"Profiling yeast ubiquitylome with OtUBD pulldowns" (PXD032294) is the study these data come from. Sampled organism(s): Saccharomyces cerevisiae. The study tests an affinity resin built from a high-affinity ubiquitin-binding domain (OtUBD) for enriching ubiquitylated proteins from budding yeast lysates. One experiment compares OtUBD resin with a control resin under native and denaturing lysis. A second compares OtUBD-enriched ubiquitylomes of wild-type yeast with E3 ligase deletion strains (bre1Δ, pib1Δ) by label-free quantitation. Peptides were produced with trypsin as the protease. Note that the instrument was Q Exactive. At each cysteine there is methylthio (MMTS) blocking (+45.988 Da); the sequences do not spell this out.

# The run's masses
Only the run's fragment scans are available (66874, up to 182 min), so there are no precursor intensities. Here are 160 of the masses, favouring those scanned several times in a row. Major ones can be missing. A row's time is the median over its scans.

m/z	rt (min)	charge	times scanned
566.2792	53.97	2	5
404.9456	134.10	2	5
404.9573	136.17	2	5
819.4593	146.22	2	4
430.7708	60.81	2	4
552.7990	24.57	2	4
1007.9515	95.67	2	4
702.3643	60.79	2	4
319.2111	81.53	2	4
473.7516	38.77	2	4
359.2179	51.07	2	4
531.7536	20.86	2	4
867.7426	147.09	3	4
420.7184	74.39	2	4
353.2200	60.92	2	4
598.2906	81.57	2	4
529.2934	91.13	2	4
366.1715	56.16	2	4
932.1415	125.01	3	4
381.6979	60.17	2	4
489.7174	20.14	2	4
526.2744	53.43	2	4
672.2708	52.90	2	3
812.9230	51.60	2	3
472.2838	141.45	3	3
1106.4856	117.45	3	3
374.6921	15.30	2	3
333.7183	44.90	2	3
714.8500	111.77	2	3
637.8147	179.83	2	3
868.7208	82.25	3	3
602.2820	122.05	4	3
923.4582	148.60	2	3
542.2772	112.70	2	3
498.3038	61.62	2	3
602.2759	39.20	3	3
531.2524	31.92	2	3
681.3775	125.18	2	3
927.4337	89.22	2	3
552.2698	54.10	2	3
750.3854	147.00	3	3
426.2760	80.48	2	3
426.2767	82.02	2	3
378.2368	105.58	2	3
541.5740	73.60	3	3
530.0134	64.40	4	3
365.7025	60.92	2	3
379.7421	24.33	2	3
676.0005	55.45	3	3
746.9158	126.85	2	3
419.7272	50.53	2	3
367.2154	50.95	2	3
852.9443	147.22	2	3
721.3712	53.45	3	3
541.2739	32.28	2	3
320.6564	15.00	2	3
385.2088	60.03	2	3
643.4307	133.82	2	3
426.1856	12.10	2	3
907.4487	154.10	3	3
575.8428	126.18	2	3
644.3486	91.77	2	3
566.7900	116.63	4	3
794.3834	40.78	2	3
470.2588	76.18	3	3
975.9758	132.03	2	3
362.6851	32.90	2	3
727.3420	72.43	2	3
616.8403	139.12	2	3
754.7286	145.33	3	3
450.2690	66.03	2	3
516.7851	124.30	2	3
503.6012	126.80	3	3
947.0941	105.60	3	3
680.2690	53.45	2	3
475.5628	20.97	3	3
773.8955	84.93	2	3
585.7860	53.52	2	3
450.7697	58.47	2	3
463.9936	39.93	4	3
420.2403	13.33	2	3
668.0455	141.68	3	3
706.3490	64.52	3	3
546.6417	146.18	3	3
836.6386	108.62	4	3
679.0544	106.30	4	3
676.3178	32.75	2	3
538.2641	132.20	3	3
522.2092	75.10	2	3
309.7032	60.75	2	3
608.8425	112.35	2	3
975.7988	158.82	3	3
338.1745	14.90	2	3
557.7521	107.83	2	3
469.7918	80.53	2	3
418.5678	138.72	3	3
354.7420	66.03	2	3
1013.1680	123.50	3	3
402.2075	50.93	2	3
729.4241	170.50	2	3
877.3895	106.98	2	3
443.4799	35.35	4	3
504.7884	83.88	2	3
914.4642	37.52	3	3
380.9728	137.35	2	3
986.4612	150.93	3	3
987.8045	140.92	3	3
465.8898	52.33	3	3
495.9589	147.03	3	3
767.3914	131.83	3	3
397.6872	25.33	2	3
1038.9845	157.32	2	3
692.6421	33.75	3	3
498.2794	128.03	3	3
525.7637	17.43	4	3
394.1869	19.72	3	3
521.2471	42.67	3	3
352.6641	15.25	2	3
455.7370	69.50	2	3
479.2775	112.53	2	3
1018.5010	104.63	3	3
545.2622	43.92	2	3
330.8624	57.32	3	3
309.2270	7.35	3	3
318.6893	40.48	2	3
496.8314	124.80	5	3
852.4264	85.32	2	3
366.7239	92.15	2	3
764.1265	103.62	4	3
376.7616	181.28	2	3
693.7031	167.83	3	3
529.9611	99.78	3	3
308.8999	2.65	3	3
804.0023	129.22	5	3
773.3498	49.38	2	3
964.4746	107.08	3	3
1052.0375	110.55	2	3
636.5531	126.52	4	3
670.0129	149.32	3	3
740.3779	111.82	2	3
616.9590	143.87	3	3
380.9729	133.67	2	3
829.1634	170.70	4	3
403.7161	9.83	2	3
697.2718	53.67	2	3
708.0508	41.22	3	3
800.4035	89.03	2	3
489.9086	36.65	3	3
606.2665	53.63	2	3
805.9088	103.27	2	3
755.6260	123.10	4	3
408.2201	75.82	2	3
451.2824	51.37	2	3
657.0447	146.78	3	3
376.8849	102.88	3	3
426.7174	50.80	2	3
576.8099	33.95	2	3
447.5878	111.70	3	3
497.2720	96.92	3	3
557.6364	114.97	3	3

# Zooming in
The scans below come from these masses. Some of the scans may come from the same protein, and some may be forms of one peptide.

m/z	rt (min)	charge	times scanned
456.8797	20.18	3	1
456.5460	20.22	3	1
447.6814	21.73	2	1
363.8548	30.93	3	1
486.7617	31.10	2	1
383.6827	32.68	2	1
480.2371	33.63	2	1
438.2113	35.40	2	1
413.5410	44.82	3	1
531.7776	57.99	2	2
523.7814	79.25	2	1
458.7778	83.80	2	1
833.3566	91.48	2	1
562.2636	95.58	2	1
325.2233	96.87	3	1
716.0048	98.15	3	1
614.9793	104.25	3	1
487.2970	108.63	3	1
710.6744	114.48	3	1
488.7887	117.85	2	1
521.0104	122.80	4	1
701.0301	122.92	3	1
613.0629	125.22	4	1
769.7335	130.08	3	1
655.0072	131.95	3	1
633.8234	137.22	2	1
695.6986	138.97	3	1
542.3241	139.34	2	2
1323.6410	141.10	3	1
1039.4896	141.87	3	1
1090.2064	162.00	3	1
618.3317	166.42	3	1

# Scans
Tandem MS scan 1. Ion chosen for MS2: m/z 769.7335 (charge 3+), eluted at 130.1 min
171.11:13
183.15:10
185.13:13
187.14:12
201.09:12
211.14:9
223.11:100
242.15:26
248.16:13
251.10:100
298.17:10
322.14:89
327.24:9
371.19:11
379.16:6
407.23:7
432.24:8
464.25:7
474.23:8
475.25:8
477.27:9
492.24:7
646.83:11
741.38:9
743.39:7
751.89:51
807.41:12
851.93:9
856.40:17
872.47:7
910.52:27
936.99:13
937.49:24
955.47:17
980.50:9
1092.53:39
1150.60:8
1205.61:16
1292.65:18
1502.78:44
Best match: unassigned

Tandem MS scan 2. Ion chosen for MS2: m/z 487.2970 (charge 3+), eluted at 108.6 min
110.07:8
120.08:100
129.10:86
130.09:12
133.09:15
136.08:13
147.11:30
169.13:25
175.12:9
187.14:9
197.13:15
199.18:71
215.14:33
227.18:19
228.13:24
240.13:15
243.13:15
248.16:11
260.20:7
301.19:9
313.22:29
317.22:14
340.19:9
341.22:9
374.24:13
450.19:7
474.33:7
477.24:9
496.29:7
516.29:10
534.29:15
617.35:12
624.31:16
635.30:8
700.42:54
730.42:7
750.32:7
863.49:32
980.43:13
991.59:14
Best match: IILEKYPELLTK, 99%
Assigned peaks:
* 129.10 = y1-H2O
* 199.18 = a2
* 700.42 = y6
* 863.49 = y7
* 147.11 = y1
* 227.18 = b2
* 534.29 = internal-LEKY
* 991.59 = y8
* 136.08 = Imm-Y
* 130.09 = y1-NH3
* 617.35 = y10²⁺
* 248.16 = y2
* 340.19 = internal-PEL
* 474.33 = y4
* 496.29 = y8²⁺

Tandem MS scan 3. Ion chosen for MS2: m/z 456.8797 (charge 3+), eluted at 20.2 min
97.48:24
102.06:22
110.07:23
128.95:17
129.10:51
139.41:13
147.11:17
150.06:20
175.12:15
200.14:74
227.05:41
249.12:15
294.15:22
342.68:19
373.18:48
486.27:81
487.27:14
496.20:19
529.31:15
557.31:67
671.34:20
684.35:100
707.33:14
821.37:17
Best match: RESIANNSSDM[+15.9949]K isolated at M+1, 99%
Assigned peaks:
* 486.27 = b4
* 557.31 = b5
* 129.10 = y1-H2O
* 373.18 = b3
* 294.15 = y2
* 102.06 = Imm-E
* 671.34 = b6
* 496.20 = y4
* 147.11 = y1
* 529.31 = a5

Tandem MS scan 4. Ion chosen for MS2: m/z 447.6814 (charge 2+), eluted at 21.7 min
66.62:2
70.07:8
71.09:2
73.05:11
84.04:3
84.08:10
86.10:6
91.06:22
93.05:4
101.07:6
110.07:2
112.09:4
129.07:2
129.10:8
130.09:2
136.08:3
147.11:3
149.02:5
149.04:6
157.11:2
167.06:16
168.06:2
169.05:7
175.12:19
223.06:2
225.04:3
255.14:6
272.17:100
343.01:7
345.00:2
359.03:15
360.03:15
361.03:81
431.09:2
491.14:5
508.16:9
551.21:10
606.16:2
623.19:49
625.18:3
Best match: RCSDDPR, 95%
Assigned peaks:
* 272.17 = y2
* 623.19 = b5
* 175.12 = y1
* 508.16 = b4
* 70.07 = Imm-P
* 255.14 = y2-NH3
* 491.14 = b4-NH3
* 112.09 = Imm-R-NH3
* 606.16 = b5-NH3
* 157.11 = y1-H2O

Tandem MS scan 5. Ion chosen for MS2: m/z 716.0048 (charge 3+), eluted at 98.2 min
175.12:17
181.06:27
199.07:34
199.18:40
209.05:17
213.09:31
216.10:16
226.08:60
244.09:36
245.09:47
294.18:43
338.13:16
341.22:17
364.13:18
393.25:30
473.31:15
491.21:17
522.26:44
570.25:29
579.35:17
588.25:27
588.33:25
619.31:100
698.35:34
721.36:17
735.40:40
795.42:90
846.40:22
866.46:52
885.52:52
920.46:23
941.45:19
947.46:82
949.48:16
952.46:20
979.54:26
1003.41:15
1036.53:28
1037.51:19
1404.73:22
Best match: ENPDGTKDYM[+15.9949]LASESVVFK, 90%
Assigned peaks:
* 795.42 = y7
* 226.08 = b2-H2O
* 866.46 = y8
* 294.18 = y2
* 244.09 = b2
* 393.25 = y3
* 979.54 = y9
* 579.35 = y5
* 216.10 = a2

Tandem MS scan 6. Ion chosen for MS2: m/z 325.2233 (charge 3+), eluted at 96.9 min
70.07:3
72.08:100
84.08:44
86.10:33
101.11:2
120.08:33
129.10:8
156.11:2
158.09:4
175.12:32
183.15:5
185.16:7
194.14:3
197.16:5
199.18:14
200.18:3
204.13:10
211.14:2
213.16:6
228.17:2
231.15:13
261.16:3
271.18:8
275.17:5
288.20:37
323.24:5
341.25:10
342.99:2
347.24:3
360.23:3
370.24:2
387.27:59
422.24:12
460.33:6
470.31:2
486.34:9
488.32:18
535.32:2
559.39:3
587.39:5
Best match: KVIFVVLR, 99%
Assigned peaks:
* 72.08 = Imm-V
* 387.27 = y3
* 84.08 = Imm-K-NH3
* 288.20 = y2
* 120.08 = Imm-F
* 86.10 = Imm-L/I
* 175.12 = y1
* 488.32 = b4
* 341.25 = b3
* 486.34 = y4
* 271.18 = y2-NH3
* 185.16 = internal-VI-CO
* 460.33 = a4
* 213.16 = internal-VI
* 323.24 = b3-H2O
* 587.39 = b5
* 158.09 = y1-NH3
* 200.18 = a2
* 559.39 = a5
* 261.16 = internal-IF
* 360.23 = internal-VIF
* 194.14 = y3²⁺
* 470.31 = b4-H2O
* 228.17 = b2
* 370.24 = y3-NH3
* 101.11 = a1
* 211.14 = b2-NH3

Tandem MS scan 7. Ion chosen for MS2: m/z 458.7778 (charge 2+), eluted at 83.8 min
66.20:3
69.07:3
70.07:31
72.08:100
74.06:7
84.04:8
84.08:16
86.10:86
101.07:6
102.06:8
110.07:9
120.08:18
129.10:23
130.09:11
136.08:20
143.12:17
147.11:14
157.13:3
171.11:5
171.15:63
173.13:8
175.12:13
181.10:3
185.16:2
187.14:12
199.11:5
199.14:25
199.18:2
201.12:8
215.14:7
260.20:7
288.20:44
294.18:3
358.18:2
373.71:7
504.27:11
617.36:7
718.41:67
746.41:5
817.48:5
Best match: VVTLTDLR, 99%
Assigned peaks:
* 72.08 = Imm-V
* 86.10 = Imm-L/I
* 718.41 = y6
* 171.15 = a2
* 288.20 = y2
* 199.14 = b2
* 175.12 = y1
* 187.14 = internal-TL-CO
* 504.27 = y4
* 201.12 = internal-VT
* 173.13 = internal-VT-CO
* 215.14 = internal-TL
* 617.36 = y5
* 74.06 = Imm-T
* 817.48 = y7

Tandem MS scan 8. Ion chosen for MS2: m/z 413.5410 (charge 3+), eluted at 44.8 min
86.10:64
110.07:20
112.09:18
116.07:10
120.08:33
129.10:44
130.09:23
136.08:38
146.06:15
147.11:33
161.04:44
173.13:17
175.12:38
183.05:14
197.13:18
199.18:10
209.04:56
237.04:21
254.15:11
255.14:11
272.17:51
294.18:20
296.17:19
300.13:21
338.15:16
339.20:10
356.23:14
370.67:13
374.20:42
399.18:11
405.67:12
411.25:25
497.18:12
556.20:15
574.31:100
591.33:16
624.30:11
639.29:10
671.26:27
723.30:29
Best match: KLNPM[+15.9949]ESEFK, 90%
Assigned peaks:
* 86.10 = Imm-L/I
* 129.10 = y1-H2O
* 120.08 = Imm-F
* 147.11 = y1
* 130.09 = y1-NH3
* 294.18 = y2
* 356.23 = b3
* 639.29 = y5
* 339.20 = b3-NH3

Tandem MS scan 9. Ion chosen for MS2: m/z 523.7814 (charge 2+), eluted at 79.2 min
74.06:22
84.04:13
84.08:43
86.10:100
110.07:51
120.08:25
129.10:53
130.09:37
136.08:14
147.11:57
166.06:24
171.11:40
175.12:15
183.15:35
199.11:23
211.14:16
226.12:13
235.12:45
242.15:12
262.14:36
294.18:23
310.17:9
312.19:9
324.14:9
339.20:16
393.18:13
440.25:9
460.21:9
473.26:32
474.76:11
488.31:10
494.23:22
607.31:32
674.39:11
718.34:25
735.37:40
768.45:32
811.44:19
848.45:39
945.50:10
Best match: TPLQLTMDK, 99%
Assigned peaks:
* 86.10 = Imm-L/I
* 147.11 = y1
* 129.10 = y1-H2O
* 84.08 = Imm-K-NH3
* 171.11 = a2
* 735.37 = y6
* 848.45 = y7
* 130.09 = y1-NH3
* 262.14 = y2
* 183.15 = internal-PL-CO
* 607.31 = y5
* 473.26 = y8²⁺
* 718.34 = y6-NH3
* 199.11 = b2
* 294.18 = b3-H2O
* 494.23 = y4
* 74.06 = a1
* 211.14 = internal-PL
* 339.20 = internal-PLQ
* 84.04 = Imm-Q-NH3
* 393.18 = y3
* 242.15 = internal-LQ
* 945.50 = y8
* 312.19 = b3
* 440.25 = b4

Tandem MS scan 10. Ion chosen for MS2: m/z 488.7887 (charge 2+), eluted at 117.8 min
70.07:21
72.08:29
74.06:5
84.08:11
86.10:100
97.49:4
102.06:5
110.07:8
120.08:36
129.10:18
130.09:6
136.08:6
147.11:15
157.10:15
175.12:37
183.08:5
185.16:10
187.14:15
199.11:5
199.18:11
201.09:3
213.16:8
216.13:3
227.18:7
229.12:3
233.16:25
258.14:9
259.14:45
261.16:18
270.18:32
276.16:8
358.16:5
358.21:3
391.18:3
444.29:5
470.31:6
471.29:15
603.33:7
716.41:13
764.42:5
Best match: LFLLVDEK, 99%
Assigned peaks:
* 86.10 = Imm-L/I
* 120.08 = Imm-F
* 72.08 = Imm-V
* 233.16 = a2
* 129.10 = y1-H2O
* 261.16 = b2
* 147.11 = y1
* 716.41 = y6
* 199.18 = internal-LL-CO
* 84.08 = Imm-K-NH3
* 185.16 = internal-LV-CO
* 258.14 = y2-H2O
* 276.16 = y2
* 213.16 = internal-LV
* 603.33 = y5
* 227.18 = internal-LL
* 130.09 = y1-NH3
* 102.06 = Imm-E
* 391.18 = y3

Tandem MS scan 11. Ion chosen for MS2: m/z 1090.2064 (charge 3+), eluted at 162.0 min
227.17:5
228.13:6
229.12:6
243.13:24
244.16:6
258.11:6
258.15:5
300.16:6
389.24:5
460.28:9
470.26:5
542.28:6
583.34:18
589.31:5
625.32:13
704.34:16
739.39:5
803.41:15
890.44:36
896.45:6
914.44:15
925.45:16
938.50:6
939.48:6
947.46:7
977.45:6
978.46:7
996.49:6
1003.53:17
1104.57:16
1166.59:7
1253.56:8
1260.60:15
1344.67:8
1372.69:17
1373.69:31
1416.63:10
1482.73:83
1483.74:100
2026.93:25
Best match: EILDATAEALSKPSPSLEYCTLSVDEALEK, 90%
Assigned peaks:
* 890.44 = y8
* 2026.93 = y18
* 243.13 = b2
* 1003.53 = y9
* 704.34 = y6
* 1104.57 = y10
* 914.44 = b9
* 803.41 = y7
* 625.32 = b6-H2O
* 1416.63 = y12
* 460.28 = y4
* 300.16 = internal-LDA
* 542.28 = b5
* 589.31 = y5
* 258.15 = y2-H2O
* 389.24 = y3

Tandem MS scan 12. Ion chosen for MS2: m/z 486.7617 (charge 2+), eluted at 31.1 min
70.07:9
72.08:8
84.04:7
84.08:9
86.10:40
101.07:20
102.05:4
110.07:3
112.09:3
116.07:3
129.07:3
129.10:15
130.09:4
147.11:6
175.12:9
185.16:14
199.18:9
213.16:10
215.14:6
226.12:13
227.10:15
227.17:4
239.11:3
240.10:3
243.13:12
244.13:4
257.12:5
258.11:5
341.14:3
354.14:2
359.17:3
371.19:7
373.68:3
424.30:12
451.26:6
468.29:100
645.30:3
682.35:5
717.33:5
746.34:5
Best match: ILTHDVM[+15.9949]K, 90%
Assigned peaks:
* 86.10 = Imm-L/I
* 129.10 = y1-H2O
* 199.18 = a2
* 84.08 = Imm-K-NH3
* 72.08 = Imm-V
* 147.11 = y1
* 746.34 = y6
* 682.35 = y6-CH4SO
* 227.17 = b2
* 130.09 = y1-NH3
* 110.07 = Imm-H
* 373.68 = y6²⁺
* 645.30 = y5
* 354.14 = internal-THD

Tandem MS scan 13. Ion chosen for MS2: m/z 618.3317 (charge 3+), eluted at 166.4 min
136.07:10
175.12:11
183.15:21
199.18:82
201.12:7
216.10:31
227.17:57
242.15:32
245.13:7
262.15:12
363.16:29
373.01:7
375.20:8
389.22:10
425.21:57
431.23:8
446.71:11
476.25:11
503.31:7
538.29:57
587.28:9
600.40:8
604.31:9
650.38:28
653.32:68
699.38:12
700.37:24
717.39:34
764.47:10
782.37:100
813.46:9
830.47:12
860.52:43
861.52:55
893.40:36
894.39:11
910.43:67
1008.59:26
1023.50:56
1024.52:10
Best match: TNFLQLLLQEDIYSR, 99%
Assigned peaks:
* 782.37 = y6
* 199.18 = internal-LL-CO
* 653.32 = y5
* 910.43 = y7
* 425.21 = y3
* 227.17 = internal-LL
* 538.29 = y4
* 1023.50 = y8
* 893.40 = y7-NH3
* 717.39 = b6
* 242.15 = internal-LQ
* 216.10 = b2
* 363.16 = b3
* 700.37 = b6-NH3
* 262.15 = y2
* 830.47 = b7
* 699.38 = b6-H2O
* 175.12 = y1
* 476.25 = b4
* 446.71 = y7-H2O²⁺
* 136.07 = Imm-Y
* 389.22 = internal-FLQ
* 604.31 = b5
* 587.28 = b5-NH3
* 375.20 = internal-NFL
* 245.13 = y2-NH3

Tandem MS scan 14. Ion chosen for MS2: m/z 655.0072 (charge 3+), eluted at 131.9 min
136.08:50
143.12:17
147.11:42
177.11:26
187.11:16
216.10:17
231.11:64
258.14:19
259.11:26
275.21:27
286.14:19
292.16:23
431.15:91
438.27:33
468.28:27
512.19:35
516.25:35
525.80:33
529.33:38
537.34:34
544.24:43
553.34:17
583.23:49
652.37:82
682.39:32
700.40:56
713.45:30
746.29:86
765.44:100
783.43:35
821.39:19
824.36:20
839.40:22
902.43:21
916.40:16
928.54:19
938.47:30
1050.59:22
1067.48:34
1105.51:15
Best match: RLPSVETLGSVNVICSDK, 90%
Assigned peaks:
* 147.11 = y1
* 783.43 = b7
* 1067.48 = y10
* 682.39 = b6
* 824.36 = y7
* 553.34 = b5

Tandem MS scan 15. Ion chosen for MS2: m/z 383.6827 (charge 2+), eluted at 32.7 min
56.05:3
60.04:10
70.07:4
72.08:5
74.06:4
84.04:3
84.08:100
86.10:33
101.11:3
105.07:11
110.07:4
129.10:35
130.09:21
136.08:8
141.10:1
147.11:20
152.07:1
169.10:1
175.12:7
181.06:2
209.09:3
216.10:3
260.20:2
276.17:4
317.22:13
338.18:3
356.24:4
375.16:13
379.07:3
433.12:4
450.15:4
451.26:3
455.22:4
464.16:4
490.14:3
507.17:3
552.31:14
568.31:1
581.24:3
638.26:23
Best match: KGCDGLK, 99%
Assigned peaks:
* 84.08 = Imm-K-NH3
* 129.10 = y1-H2O
* 86.10 = Imm-L/I
* 638.26 = y6
* 130.09 = y1-NH3
* 147.11 = y1
* 375.16 = precursor-NH3²⁺
* 317.22 = y3
* 450.15 = b4
* 433.12 = b4-NH3
* 581.24 = y5
* 490.14 = b5-NH3
* 101.11 = a1
* 379.07 = internal-GCDG
* 507.17 = b5
* 260.20 = y2
* 169.10 = b2-NH3

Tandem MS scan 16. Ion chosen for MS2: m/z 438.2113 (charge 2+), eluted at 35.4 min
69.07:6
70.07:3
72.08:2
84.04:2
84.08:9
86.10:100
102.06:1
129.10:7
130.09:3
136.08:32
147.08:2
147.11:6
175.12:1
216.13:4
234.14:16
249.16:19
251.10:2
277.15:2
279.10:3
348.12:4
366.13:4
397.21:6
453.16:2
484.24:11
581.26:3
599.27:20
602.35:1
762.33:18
Best match: IYDSYSK, 99%
Assigned peaks:
* 86.10 = Imm-L/I
* 136.08 = Imm-Y
* 599.27 = y5
* 249.16 = a2
* 762.33 = y6
* 234.14 = y2
* 484.24 = y4
* 84.08 = Imm-K-NH3
* 129.10 = y1-H2O
* 147.11 = y1
* 397.21 = y3
* 348.12 = internal-YDS-H2O
* 366.13 = internal-YDS
* 216.13 = y2-H2O
* 130.09 = y1-NH3
* 279.10 = internal-YD
* 581.26 = y5-H2O
* 251.10 = internal-SY
* 277.15 = b2
* 453.16 = internal-DSYS

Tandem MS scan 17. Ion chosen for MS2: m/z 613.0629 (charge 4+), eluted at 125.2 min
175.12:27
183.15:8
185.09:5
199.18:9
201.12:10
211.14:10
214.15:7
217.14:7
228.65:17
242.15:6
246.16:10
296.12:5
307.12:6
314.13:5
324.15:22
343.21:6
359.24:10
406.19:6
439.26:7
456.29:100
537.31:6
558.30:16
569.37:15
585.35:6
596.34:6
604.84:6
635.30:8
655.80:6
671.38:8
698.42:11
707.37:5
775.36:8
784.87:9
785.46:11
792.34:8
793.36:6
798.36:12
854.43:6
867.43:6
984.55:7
Best match: WHNSFTTAHLDLGSPSELPIAR, 90%
Assigned peaks:
* 456.29 = y4
* 175.12 = y1
* 324.15 = b2
* 228.65 = y4²⁺
* 569.37 = y5
* 698.42 = y6
* 785.46 = y7
* 246.16 = y2
* 211.14 = internal-LP
* 359.24 = y3
* 183.15 = internal-LP-CO
* 775.36 = b14-H2O²⁺
* 439.26 = y4-NH3
* 655.80 = b11²⁺
* 185.09 = internal-SP
* 314.13 = internal-PSE
* 296.12 = internal-PSE-H2O

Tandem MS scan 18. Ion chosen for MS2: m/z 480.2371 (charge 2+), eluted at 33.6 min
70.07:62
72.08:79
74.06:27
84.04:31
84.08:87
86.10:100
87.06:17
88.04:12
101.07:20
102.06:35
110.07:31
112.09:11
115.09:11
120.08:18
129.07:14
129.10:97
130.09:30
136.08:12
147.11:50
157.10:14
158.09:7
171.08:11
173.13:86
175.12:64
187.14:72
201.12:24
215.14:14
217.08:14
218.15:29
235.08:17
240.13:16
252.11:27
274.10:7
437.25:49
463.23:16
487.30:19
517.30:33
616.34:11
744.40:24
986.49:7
Best match: unassigned

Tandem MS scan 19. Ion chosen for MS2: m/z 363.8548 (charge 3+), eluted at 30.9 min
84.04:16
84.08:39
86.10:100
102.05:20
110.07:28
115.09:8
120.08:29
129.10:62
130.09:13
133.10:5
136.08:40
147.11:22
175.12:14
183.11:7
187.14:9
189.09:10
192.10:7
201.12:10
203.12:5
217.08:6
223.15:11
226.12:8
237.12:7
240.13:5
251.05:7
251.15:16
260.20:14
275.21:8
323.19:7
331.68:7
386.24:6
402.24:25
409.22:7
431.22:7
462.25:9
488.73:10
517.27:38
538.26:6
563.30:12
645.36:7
Best match: LDTDKN[+0.9840]GGLR, 99%
Assigned peaks:
* 86.10 = Imm-L/I
* 84.08 = Imm-K-NH3
* 517.27 = y5
* 402.24 = y4
* 175.12 = y1
* 201.12 = a2
* 488.73 = y9²⁺
* 431.22 = y8²⁺
* 645.36 = y6
* 323.19 = y6²⁺

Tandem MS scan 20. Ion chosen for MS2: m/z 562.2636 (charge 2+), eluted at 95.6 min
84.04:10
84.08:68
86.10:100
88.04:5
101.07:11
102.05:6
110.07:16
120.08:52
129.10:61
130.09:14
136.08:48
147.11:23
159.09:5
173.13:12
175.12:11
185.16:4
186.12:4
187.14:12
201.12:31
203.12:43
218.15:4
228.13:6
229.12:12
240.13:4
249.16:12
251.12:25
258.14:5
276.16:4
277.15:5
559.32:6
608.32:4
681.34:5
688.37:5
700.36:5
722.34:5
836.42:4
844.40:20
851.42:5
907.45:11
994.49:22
Best match: unknown

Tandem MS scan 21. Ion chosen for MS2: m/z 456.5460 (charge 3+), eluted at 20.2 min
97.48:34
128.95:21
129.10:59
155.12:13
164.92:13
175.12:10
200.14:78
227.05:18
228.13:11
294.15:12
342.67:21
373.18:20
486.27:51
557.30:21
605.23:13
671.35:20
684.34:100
Best match: RESIANNSSDM[+15.9949]K, 90%
Assigned peaks:
* 129.10 = y1-H2O
* 486.27 = b4
* 557.30 = b5
* 671.35 = b6
* 373.18 = b3
* 294.15 = y2

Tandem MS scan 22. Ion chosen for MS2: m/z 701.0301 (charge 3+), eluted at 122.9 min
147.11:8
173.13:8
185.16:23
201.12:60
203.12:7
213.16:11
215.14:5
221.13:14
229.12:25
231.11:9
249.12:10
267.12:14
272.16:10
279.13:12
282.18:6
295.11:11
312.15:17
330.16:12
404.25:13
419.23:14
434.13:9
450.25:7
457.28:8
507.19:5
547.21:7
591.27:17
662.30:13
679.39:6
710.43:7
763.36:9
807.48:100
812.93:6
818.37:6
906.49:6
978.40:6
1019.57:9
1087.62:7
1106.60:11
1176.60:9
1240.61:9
Best match: DLTFTGLIGM[+15.9949]NDPPRPNVK, 90%
Assigned peaks:
* 807.48 = y7
* 201.12 = a2
* 229.12 = b2
* 312.15 = b3-H2O
* 221.13 = internal-TF-CO
* 419.23 = internal-FTGL
* 404.25 = y7²⁺
* 330.16 = b3
* 249.12 = internal-TF
* 272.16 = internal-TGL
* 434.13 = internal-GM[+15.9949]ND
* 231.11 = internal-TF-H2O
* 1176.60 = y11-CH4SO
* 1240.61 = y11
* 457.28 = y4
* 147.11 = y1
* 710.43 = y6
* 812.93 = y15²⁺
* 215.14 = internal-LT

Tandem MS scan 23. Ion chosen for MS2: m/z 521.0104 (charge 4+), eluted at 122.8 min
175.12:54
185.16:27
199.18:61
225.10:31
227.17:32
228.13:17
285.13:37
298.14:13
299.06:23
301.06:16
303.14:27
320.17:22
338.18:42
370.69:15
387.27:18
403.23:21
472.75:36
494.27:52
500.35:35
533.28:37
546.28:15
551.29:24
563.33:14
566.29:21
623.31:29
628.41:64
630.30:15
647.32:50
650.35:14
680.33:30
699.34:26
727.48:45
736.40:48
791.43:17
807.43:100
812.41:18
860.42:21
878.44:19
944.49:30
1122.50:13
Best match: YRVNNEDVFHALEGVYR, 99%
Assigned peaks:
* 807.43 = y7
* 175.12 = y1
* 494.27 = y4
* 647.32 = b5
* 736.40 = y6
* 338.18 = y2
* 533.28 = b4
* 285.13 = internal-FH
* 472.75 = y8²⁺
* 944.49 = y8
* 623.31 = y5
* 303.14 = b2-NH3
* 320.17 = b2
* 546.28 = y9²⁺
* 630.30 = b5-NH3
Another precursor seems to contribute: ESVVQLLVR (2+), giving y3 387.27, y4 500.35, y5 628.41, y6 727.48

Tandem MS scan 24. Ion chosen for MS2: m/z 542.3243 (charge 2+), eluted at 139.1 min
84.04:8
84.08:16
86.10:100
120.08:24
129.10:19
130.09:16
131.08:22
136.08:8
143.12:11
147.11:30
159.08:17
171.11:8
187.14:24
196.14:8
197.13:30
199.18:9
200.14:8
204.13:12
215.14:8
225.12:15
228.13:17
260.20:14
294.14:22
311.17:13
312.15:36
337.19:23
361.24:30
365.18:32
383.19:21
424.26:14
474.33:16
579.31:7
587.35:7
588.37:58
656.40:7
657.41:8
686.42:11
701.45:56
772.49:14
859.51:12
Best match: [-17.0265]-QLSALNITIK, 99%
Assigned peaks:
* 86.10 = Imm-L/I
* 588.37 = y5
* 701.45 = y6
* 312.15 = b3
* 365.18 = b4-H2O
* 361.24 = y3
* 147.11 = y1
* 197.13 = a2
* 187.14 = internal-IT-CO
* 131.08 = internal-SA-CO
* 294.14 = b3-H2O
* 383.19 = b4
* 129.10 = y1-H2O
* 159.08 = internal-SA
* 228.13 = internal-LN
* 130.09 = y1-NH3
* 84.08 = Imm-K-NH3
* 474.33 = y4
* 225.12 = b2
* 260.20 = y2
* 772.49 = y7
* 200.14 = internal-LN-CO
* 215.14 = internal-IT
* 84.04 = a1

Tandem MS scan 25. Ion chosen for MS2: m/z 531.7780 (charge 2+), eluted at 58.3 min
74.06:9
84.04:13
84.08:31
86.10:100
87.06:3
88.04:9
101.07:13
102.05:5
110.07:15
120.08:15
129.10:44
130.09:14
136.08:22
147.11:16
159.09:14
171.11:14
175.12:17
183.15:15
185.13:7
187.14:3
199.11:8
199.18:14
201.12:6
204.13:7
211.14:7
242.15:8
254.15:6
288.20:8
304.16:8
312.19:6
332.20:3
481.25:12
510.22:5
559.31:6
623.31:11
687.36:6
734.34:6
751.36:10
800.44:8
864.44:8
Compared with scan 9, this peptide measures about 15.99 Da heavier. The peaks in common include scan 9's b2, b3 and y1. Moved by the same mass, divided by the ion's charge: that scan's y4 to 510.22, y5 to 623.31, y6 to 751.36, y7 to 864.44, y8²⁺ to 481.25.
Best match: TPLQLTM[+15.9949]DK, 99%
Assigned peaks:
* 86.10 = Imm-L/I
* 129.10 = y1-H2O
* 84.08 = Imm-K-NH3
* 147.11 = y1
* 183.15 = internal-PL-CO
* 171.11 = a2
* 130.09 = y1-NH3
* 84.04 = Imm-Q-NH3
* 101.07 = Imm-Q
* 481.25 = y8²⁺
* 623.31 = y5
* 751.36 = y6
* 74.06 = a1
* 88.04 = Imm-D
* 864.44 = y7
* 800.44 = y7-CH4SO
* 242.15 = internal-LQ
* 199.11 = b2
* 211.14 = internal-PL
* 734.34 = y6-NH3
* 559.31 = y5-CH4SO
* 312.19 = b3
* 510.22 = y4

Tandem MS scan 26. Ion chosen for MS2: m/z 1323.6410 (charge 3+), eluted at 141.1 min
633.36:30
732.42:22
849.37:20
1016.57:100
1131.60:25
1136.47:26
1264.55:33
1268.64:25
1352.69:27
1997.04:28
Best match: YPTAGSSANSEAQPFYVNSPYGINLAHN[+0.9840]GNLVNTASLK isolated at M+1, 55%
Assigned peaks:
* 1016.57 = y10
* 1264.55 = b13
* 633.36 = y6
* 1997.04 = y19
* 1352.69 = y25²⁺
* 1136.47 = b12
* 1268.64 = y12
* 1131.60 = y11
* 732.42 = y7
* 849.37 = b9

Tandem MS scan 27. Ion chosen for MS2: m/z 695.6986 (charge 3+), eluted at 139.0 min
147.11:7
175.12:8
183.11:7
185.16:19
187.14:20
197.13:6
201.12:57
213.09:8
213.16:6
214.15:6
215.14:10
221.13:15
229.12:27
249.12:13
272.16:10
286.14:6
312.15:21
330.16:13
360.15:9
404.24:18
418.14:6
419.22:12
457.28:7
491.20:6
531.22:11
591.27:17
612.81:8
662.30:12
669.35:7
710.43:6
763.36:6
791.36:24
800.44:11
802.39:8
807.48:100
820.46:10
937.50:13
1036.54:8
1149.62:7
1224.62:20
Compared with scan 22, this peptide measures about 15.99 Da lighter. The peaks in common include that scan's b2, b3, y1, y4, y6, y7 and y7²⁺. Moved by the same mass: that scan's y11 to 1224.62.
Best match: DLTFTGLIGMNDPPRPNVK, 99%
Assigned peaks:
* 807.48 = y7
* 201.12 = a2
* 229.12 = b2
* 312.15 = b3-H2O
* 187.14 = internal-LT-CO
* 1224.62 = y11
* 404.24 = y7²⁺
* 221.13 = internal-TF-CO
* 330.16 = b3
* 249.12 = internal-TF
* 419.22 = internal-FTGL
* 272.16 = internal-TGL
* 215.14 = internal-LT
* 213.09 = internal-DP
* 612.81 = y11²⁺
* 1036.54 = y9
* 457.28 = y4
* 669.35 = y12²⁺
* 147.11 = y1
* 710.43 = y6
* 197.13 = internal-LT-H2O
* 418.14 = internal-GMND

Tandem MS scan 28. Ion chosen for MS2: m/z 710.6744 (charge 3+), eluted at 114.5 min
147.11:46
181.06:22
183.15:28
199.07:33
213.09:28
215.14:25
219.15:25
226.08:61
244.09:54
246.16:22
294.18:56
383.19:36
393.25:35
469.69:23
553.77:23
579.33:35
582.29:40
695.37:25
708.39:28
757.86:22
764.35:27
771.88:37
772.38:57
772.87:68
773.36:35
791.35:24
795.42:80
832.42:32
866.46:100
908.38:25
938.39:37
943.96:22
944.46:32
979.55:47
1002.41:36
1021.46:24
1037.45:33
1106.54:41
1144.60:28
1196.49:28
Compared with scan 5, this peptide measures about 15.99 Da lighter. Recurring here: scan 5's b2, y2, y3, y7, y8 and y9.
Best match: ENPDGTKDYMLASESVVFK, 90%
Assigned peaks:
* 866.46 = y8
* 795.42 = y7
* 226.08 = b2-H2O
* 294.18 = y2
* 244.09 = b2
* 979.55 = y9
* 147.11 = y1
* 1002.41 = b9-H2O
* 393.25 = y3
* 708.39 = y6
* 943.96 = y17²⁺

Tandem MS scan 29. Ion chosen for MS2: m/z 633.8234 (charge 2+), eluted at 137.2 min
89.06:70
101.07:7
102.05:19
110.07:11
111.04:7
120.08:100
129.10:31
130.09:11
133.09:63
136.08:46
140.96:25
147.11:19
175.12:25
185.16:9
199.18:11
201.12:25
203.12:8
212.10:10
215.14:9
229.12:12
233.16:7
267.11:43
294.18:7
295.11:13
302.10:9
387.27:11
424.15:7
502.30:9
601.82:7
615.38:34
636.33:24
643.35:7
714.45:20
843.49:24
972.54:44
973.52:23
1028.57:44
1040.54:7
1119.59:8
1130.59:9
Best match: M[+15.9949]FEEVLDVLR, 99%
Assigned peaks:
* 120.08 = Imm-F
* 972.54 = y8
* 267.11 = a2
* 615.38 = y5
* 175.12 = y1
* 843.49 = y7
* 714.45 = y6
* 102.05 = Imm-E
* 295.11 = b2
* 387.27 = y3
* 502.30 = y4
* 424.15 = b3
* 601.82 = precursor-CH4SO²⁺

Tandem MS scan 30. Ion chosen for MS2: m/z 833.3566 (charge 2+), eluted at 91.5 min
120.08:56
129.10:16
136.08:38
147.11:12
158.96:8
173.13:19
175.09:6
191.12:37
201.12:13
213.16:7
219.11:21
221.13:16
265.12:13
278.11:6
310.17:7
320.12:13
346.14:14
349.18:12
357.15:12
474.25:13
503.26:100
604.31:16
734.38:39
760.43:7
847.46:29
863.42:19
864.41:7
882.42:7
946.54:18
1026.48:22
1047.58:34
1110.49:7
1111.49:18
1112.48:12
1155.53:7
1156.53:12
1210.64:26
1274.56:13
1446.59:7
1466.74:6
Best match: EYAM[+15.9949]EYEPEFVSR, 90%
Assigned peaks:
* 120.08 = Imm-F
* 734.38 = y6
* 136.08 = Imm-Y
* 1026.48 = y8
* 863.42 = y7
* 346.14 = b3-H2O
* 265.12 = a2
* 1155.53 = y9

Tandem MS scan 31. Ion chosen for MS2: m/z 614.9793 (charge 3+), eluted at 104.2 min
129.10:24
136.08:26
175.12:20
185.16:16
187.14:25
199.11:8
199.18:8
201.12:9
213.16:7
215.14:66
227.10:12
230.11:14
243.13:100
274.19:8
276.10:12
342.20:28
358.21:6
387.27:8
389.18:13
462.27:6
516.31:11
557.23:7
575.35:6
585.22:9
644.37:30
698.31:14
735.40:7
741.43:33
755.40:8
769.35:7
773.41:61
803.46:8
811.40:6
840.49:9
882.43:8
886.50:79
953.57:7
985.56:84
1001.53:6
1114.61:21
Best match: ICANHIIAPEYTLKPN, 90%
Assigned peaks:
* 136.08 = Imm-Y
* 230.11 = y2
* 698.31 = b6
* 585.22 = b5
* 755.40 = y13²⁺
* 882.43 = b8
* 557.23 = a5
* 735.40 = y6
* 811.40 = b7
* 358.21 = y3

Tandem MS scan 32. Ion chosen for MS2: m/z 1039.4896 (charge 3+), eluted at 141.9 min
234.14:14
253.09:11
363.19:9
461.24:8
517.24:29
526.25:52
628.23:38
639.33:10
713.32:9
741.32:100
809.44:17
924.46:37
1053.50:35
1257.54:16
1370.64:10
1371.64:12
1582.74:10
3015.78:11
Best match: DHPDYIPGTFNIYSSQNLEN[+0.9840]GIIYESK isolated at M+1, 90%
Assigned peaks:
* 741.32 = b6
* 526.25 = y4
* 628.23 = b5
* 924.46 = y8
* 1053.50 = y9
* 517.24 = internal-PGTFN
* 809.44 = y7
* 1257.54 = b11
* 234.14 = y2
* 1371.64 = b12 iso1
* 253.09 = b2
* 1582.74 = y14
* 639.33 = y5
* 1370.64 = b12
* 363.19 = y3
* 713.32 = a6

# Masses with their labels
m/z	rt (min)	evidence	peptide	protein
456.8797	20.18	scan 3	RESIANNSSDM[+15.9949]K isolated at M+1	ADE4
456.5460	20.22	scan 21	RESIANNSSDM[+15.9949]K	ADE4
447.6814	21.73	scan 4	RCSDDPR	DED81
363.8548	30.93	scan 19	LDTDKN[+0.9840]GGLR	PMR1
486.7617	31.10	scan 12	ILTHDVM[+15.9949]K	PMR1
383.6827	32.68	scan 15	KGCDGLK	DED81
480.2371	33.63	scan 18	not assigned	-
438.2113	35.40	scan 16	IYDSYSK	DED81
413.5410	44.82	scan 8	KLNPM[+15.9949]ESEFK	ADE4
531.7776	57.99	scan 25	TPLQLTM[+15.9949]DK	PMR1
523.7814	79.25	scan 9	TPLQLTMDK	PMR1
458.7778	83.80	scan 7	VVTLTDLR	NUP120
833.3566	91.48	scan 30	EYAM[+15.9949]EYEPEFVSR	APL2
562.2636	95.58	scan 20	not assigned	-
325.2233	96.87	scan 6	KVIFVVLR	DED81
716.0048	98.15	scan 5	ENPDGTKDYM[+15.9949]LASESVVFK	ADE4
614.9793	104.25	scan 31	ICANHIIAPEYTLKPN	YRB1
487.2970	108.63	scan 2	IILEKYPELLTK	APL2
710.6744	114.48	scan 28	ENPDGTKDYMLASESVVFK	ADE4
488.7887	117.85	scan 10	LFLLVDEK	VID28
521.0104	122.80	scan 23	YRVNNEDVFHALEGVYR	ADE4
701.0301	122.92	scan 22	DLTFTGLIGM[+15.9949]NDPPRPNVK	PMR1
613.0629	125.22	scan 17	WHNSFTTAHLDLGSPSELPIAR	ARO9
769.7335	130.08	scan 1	not assigned	-
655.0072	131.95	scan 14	RLPSVETLGSVNVICSDK	PMR1
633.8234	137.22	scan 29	M[+15.9949]FEEVLDVLR	NUP120
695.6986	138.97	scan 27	DLTFTGLIGMNDPPRPNVK	PMR1
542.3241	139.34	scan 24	[-17.0265]-QLSALNITIK	DED81
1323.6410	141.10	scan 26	YPTAGSSANSEAQPFYVNSPYGINLAHN[+0.9840]GNLVNTASLK isolated at M+1 (uncertain)	ADE4, if the peptide is right
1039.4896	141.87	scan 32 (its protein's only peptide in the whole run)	DHPDYIPGTFNIYSSQNLEN[+0.9840]GIIYESK isolated at M+1	HOL1 (rests on one peptide)
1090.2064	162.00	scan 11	EILDATAEALSKPSPSLEYCTLSVDEALEK	PMR1
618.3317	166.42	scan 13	TNFLQLLLQEDIYSR	NUP120

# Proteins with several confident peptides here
- Scans 2 and 30: 2 peptides of AP-1 complex subunit beta-1 (APL2, P36000). These scans cover residues 320-331 and 375-387 of its 726 residues.
- Scans 3, 5, 8, 21, 23 and 28: 4 peptides of Amidophosphoribosyltransferase (ADE4, P04046). These scans cover residues 149-165, 200-218, 356-365 and 486-497 of its 510 residues. Scan 26 may belong here too.
- Scans 4, 6, 15, 16 and 24: 5 peptides of Asparagine--tRNA ligase, cytoplasmic (DED81, P38707). These scans cover residues 69-75, 99-108, 121-127, 146-153 and 457-463 of its 554 residues.
- Scans 7, 13 and 29: 3 peptides of Nucleoporin NUP120 (NUP120, P35729). These scans cover residues 881-890, 902-916 and 1024-1031 of its 1037 residues.
- Scans 9, 11, 12, 14, 19, 22, 25 and 27: 6 peptides of Calcium-transporting ATPase 1 (PMR1, P13586). These scans cover residues 20-59, 277-285, 355-372, 569-587 and 806-813 of its 950 residues.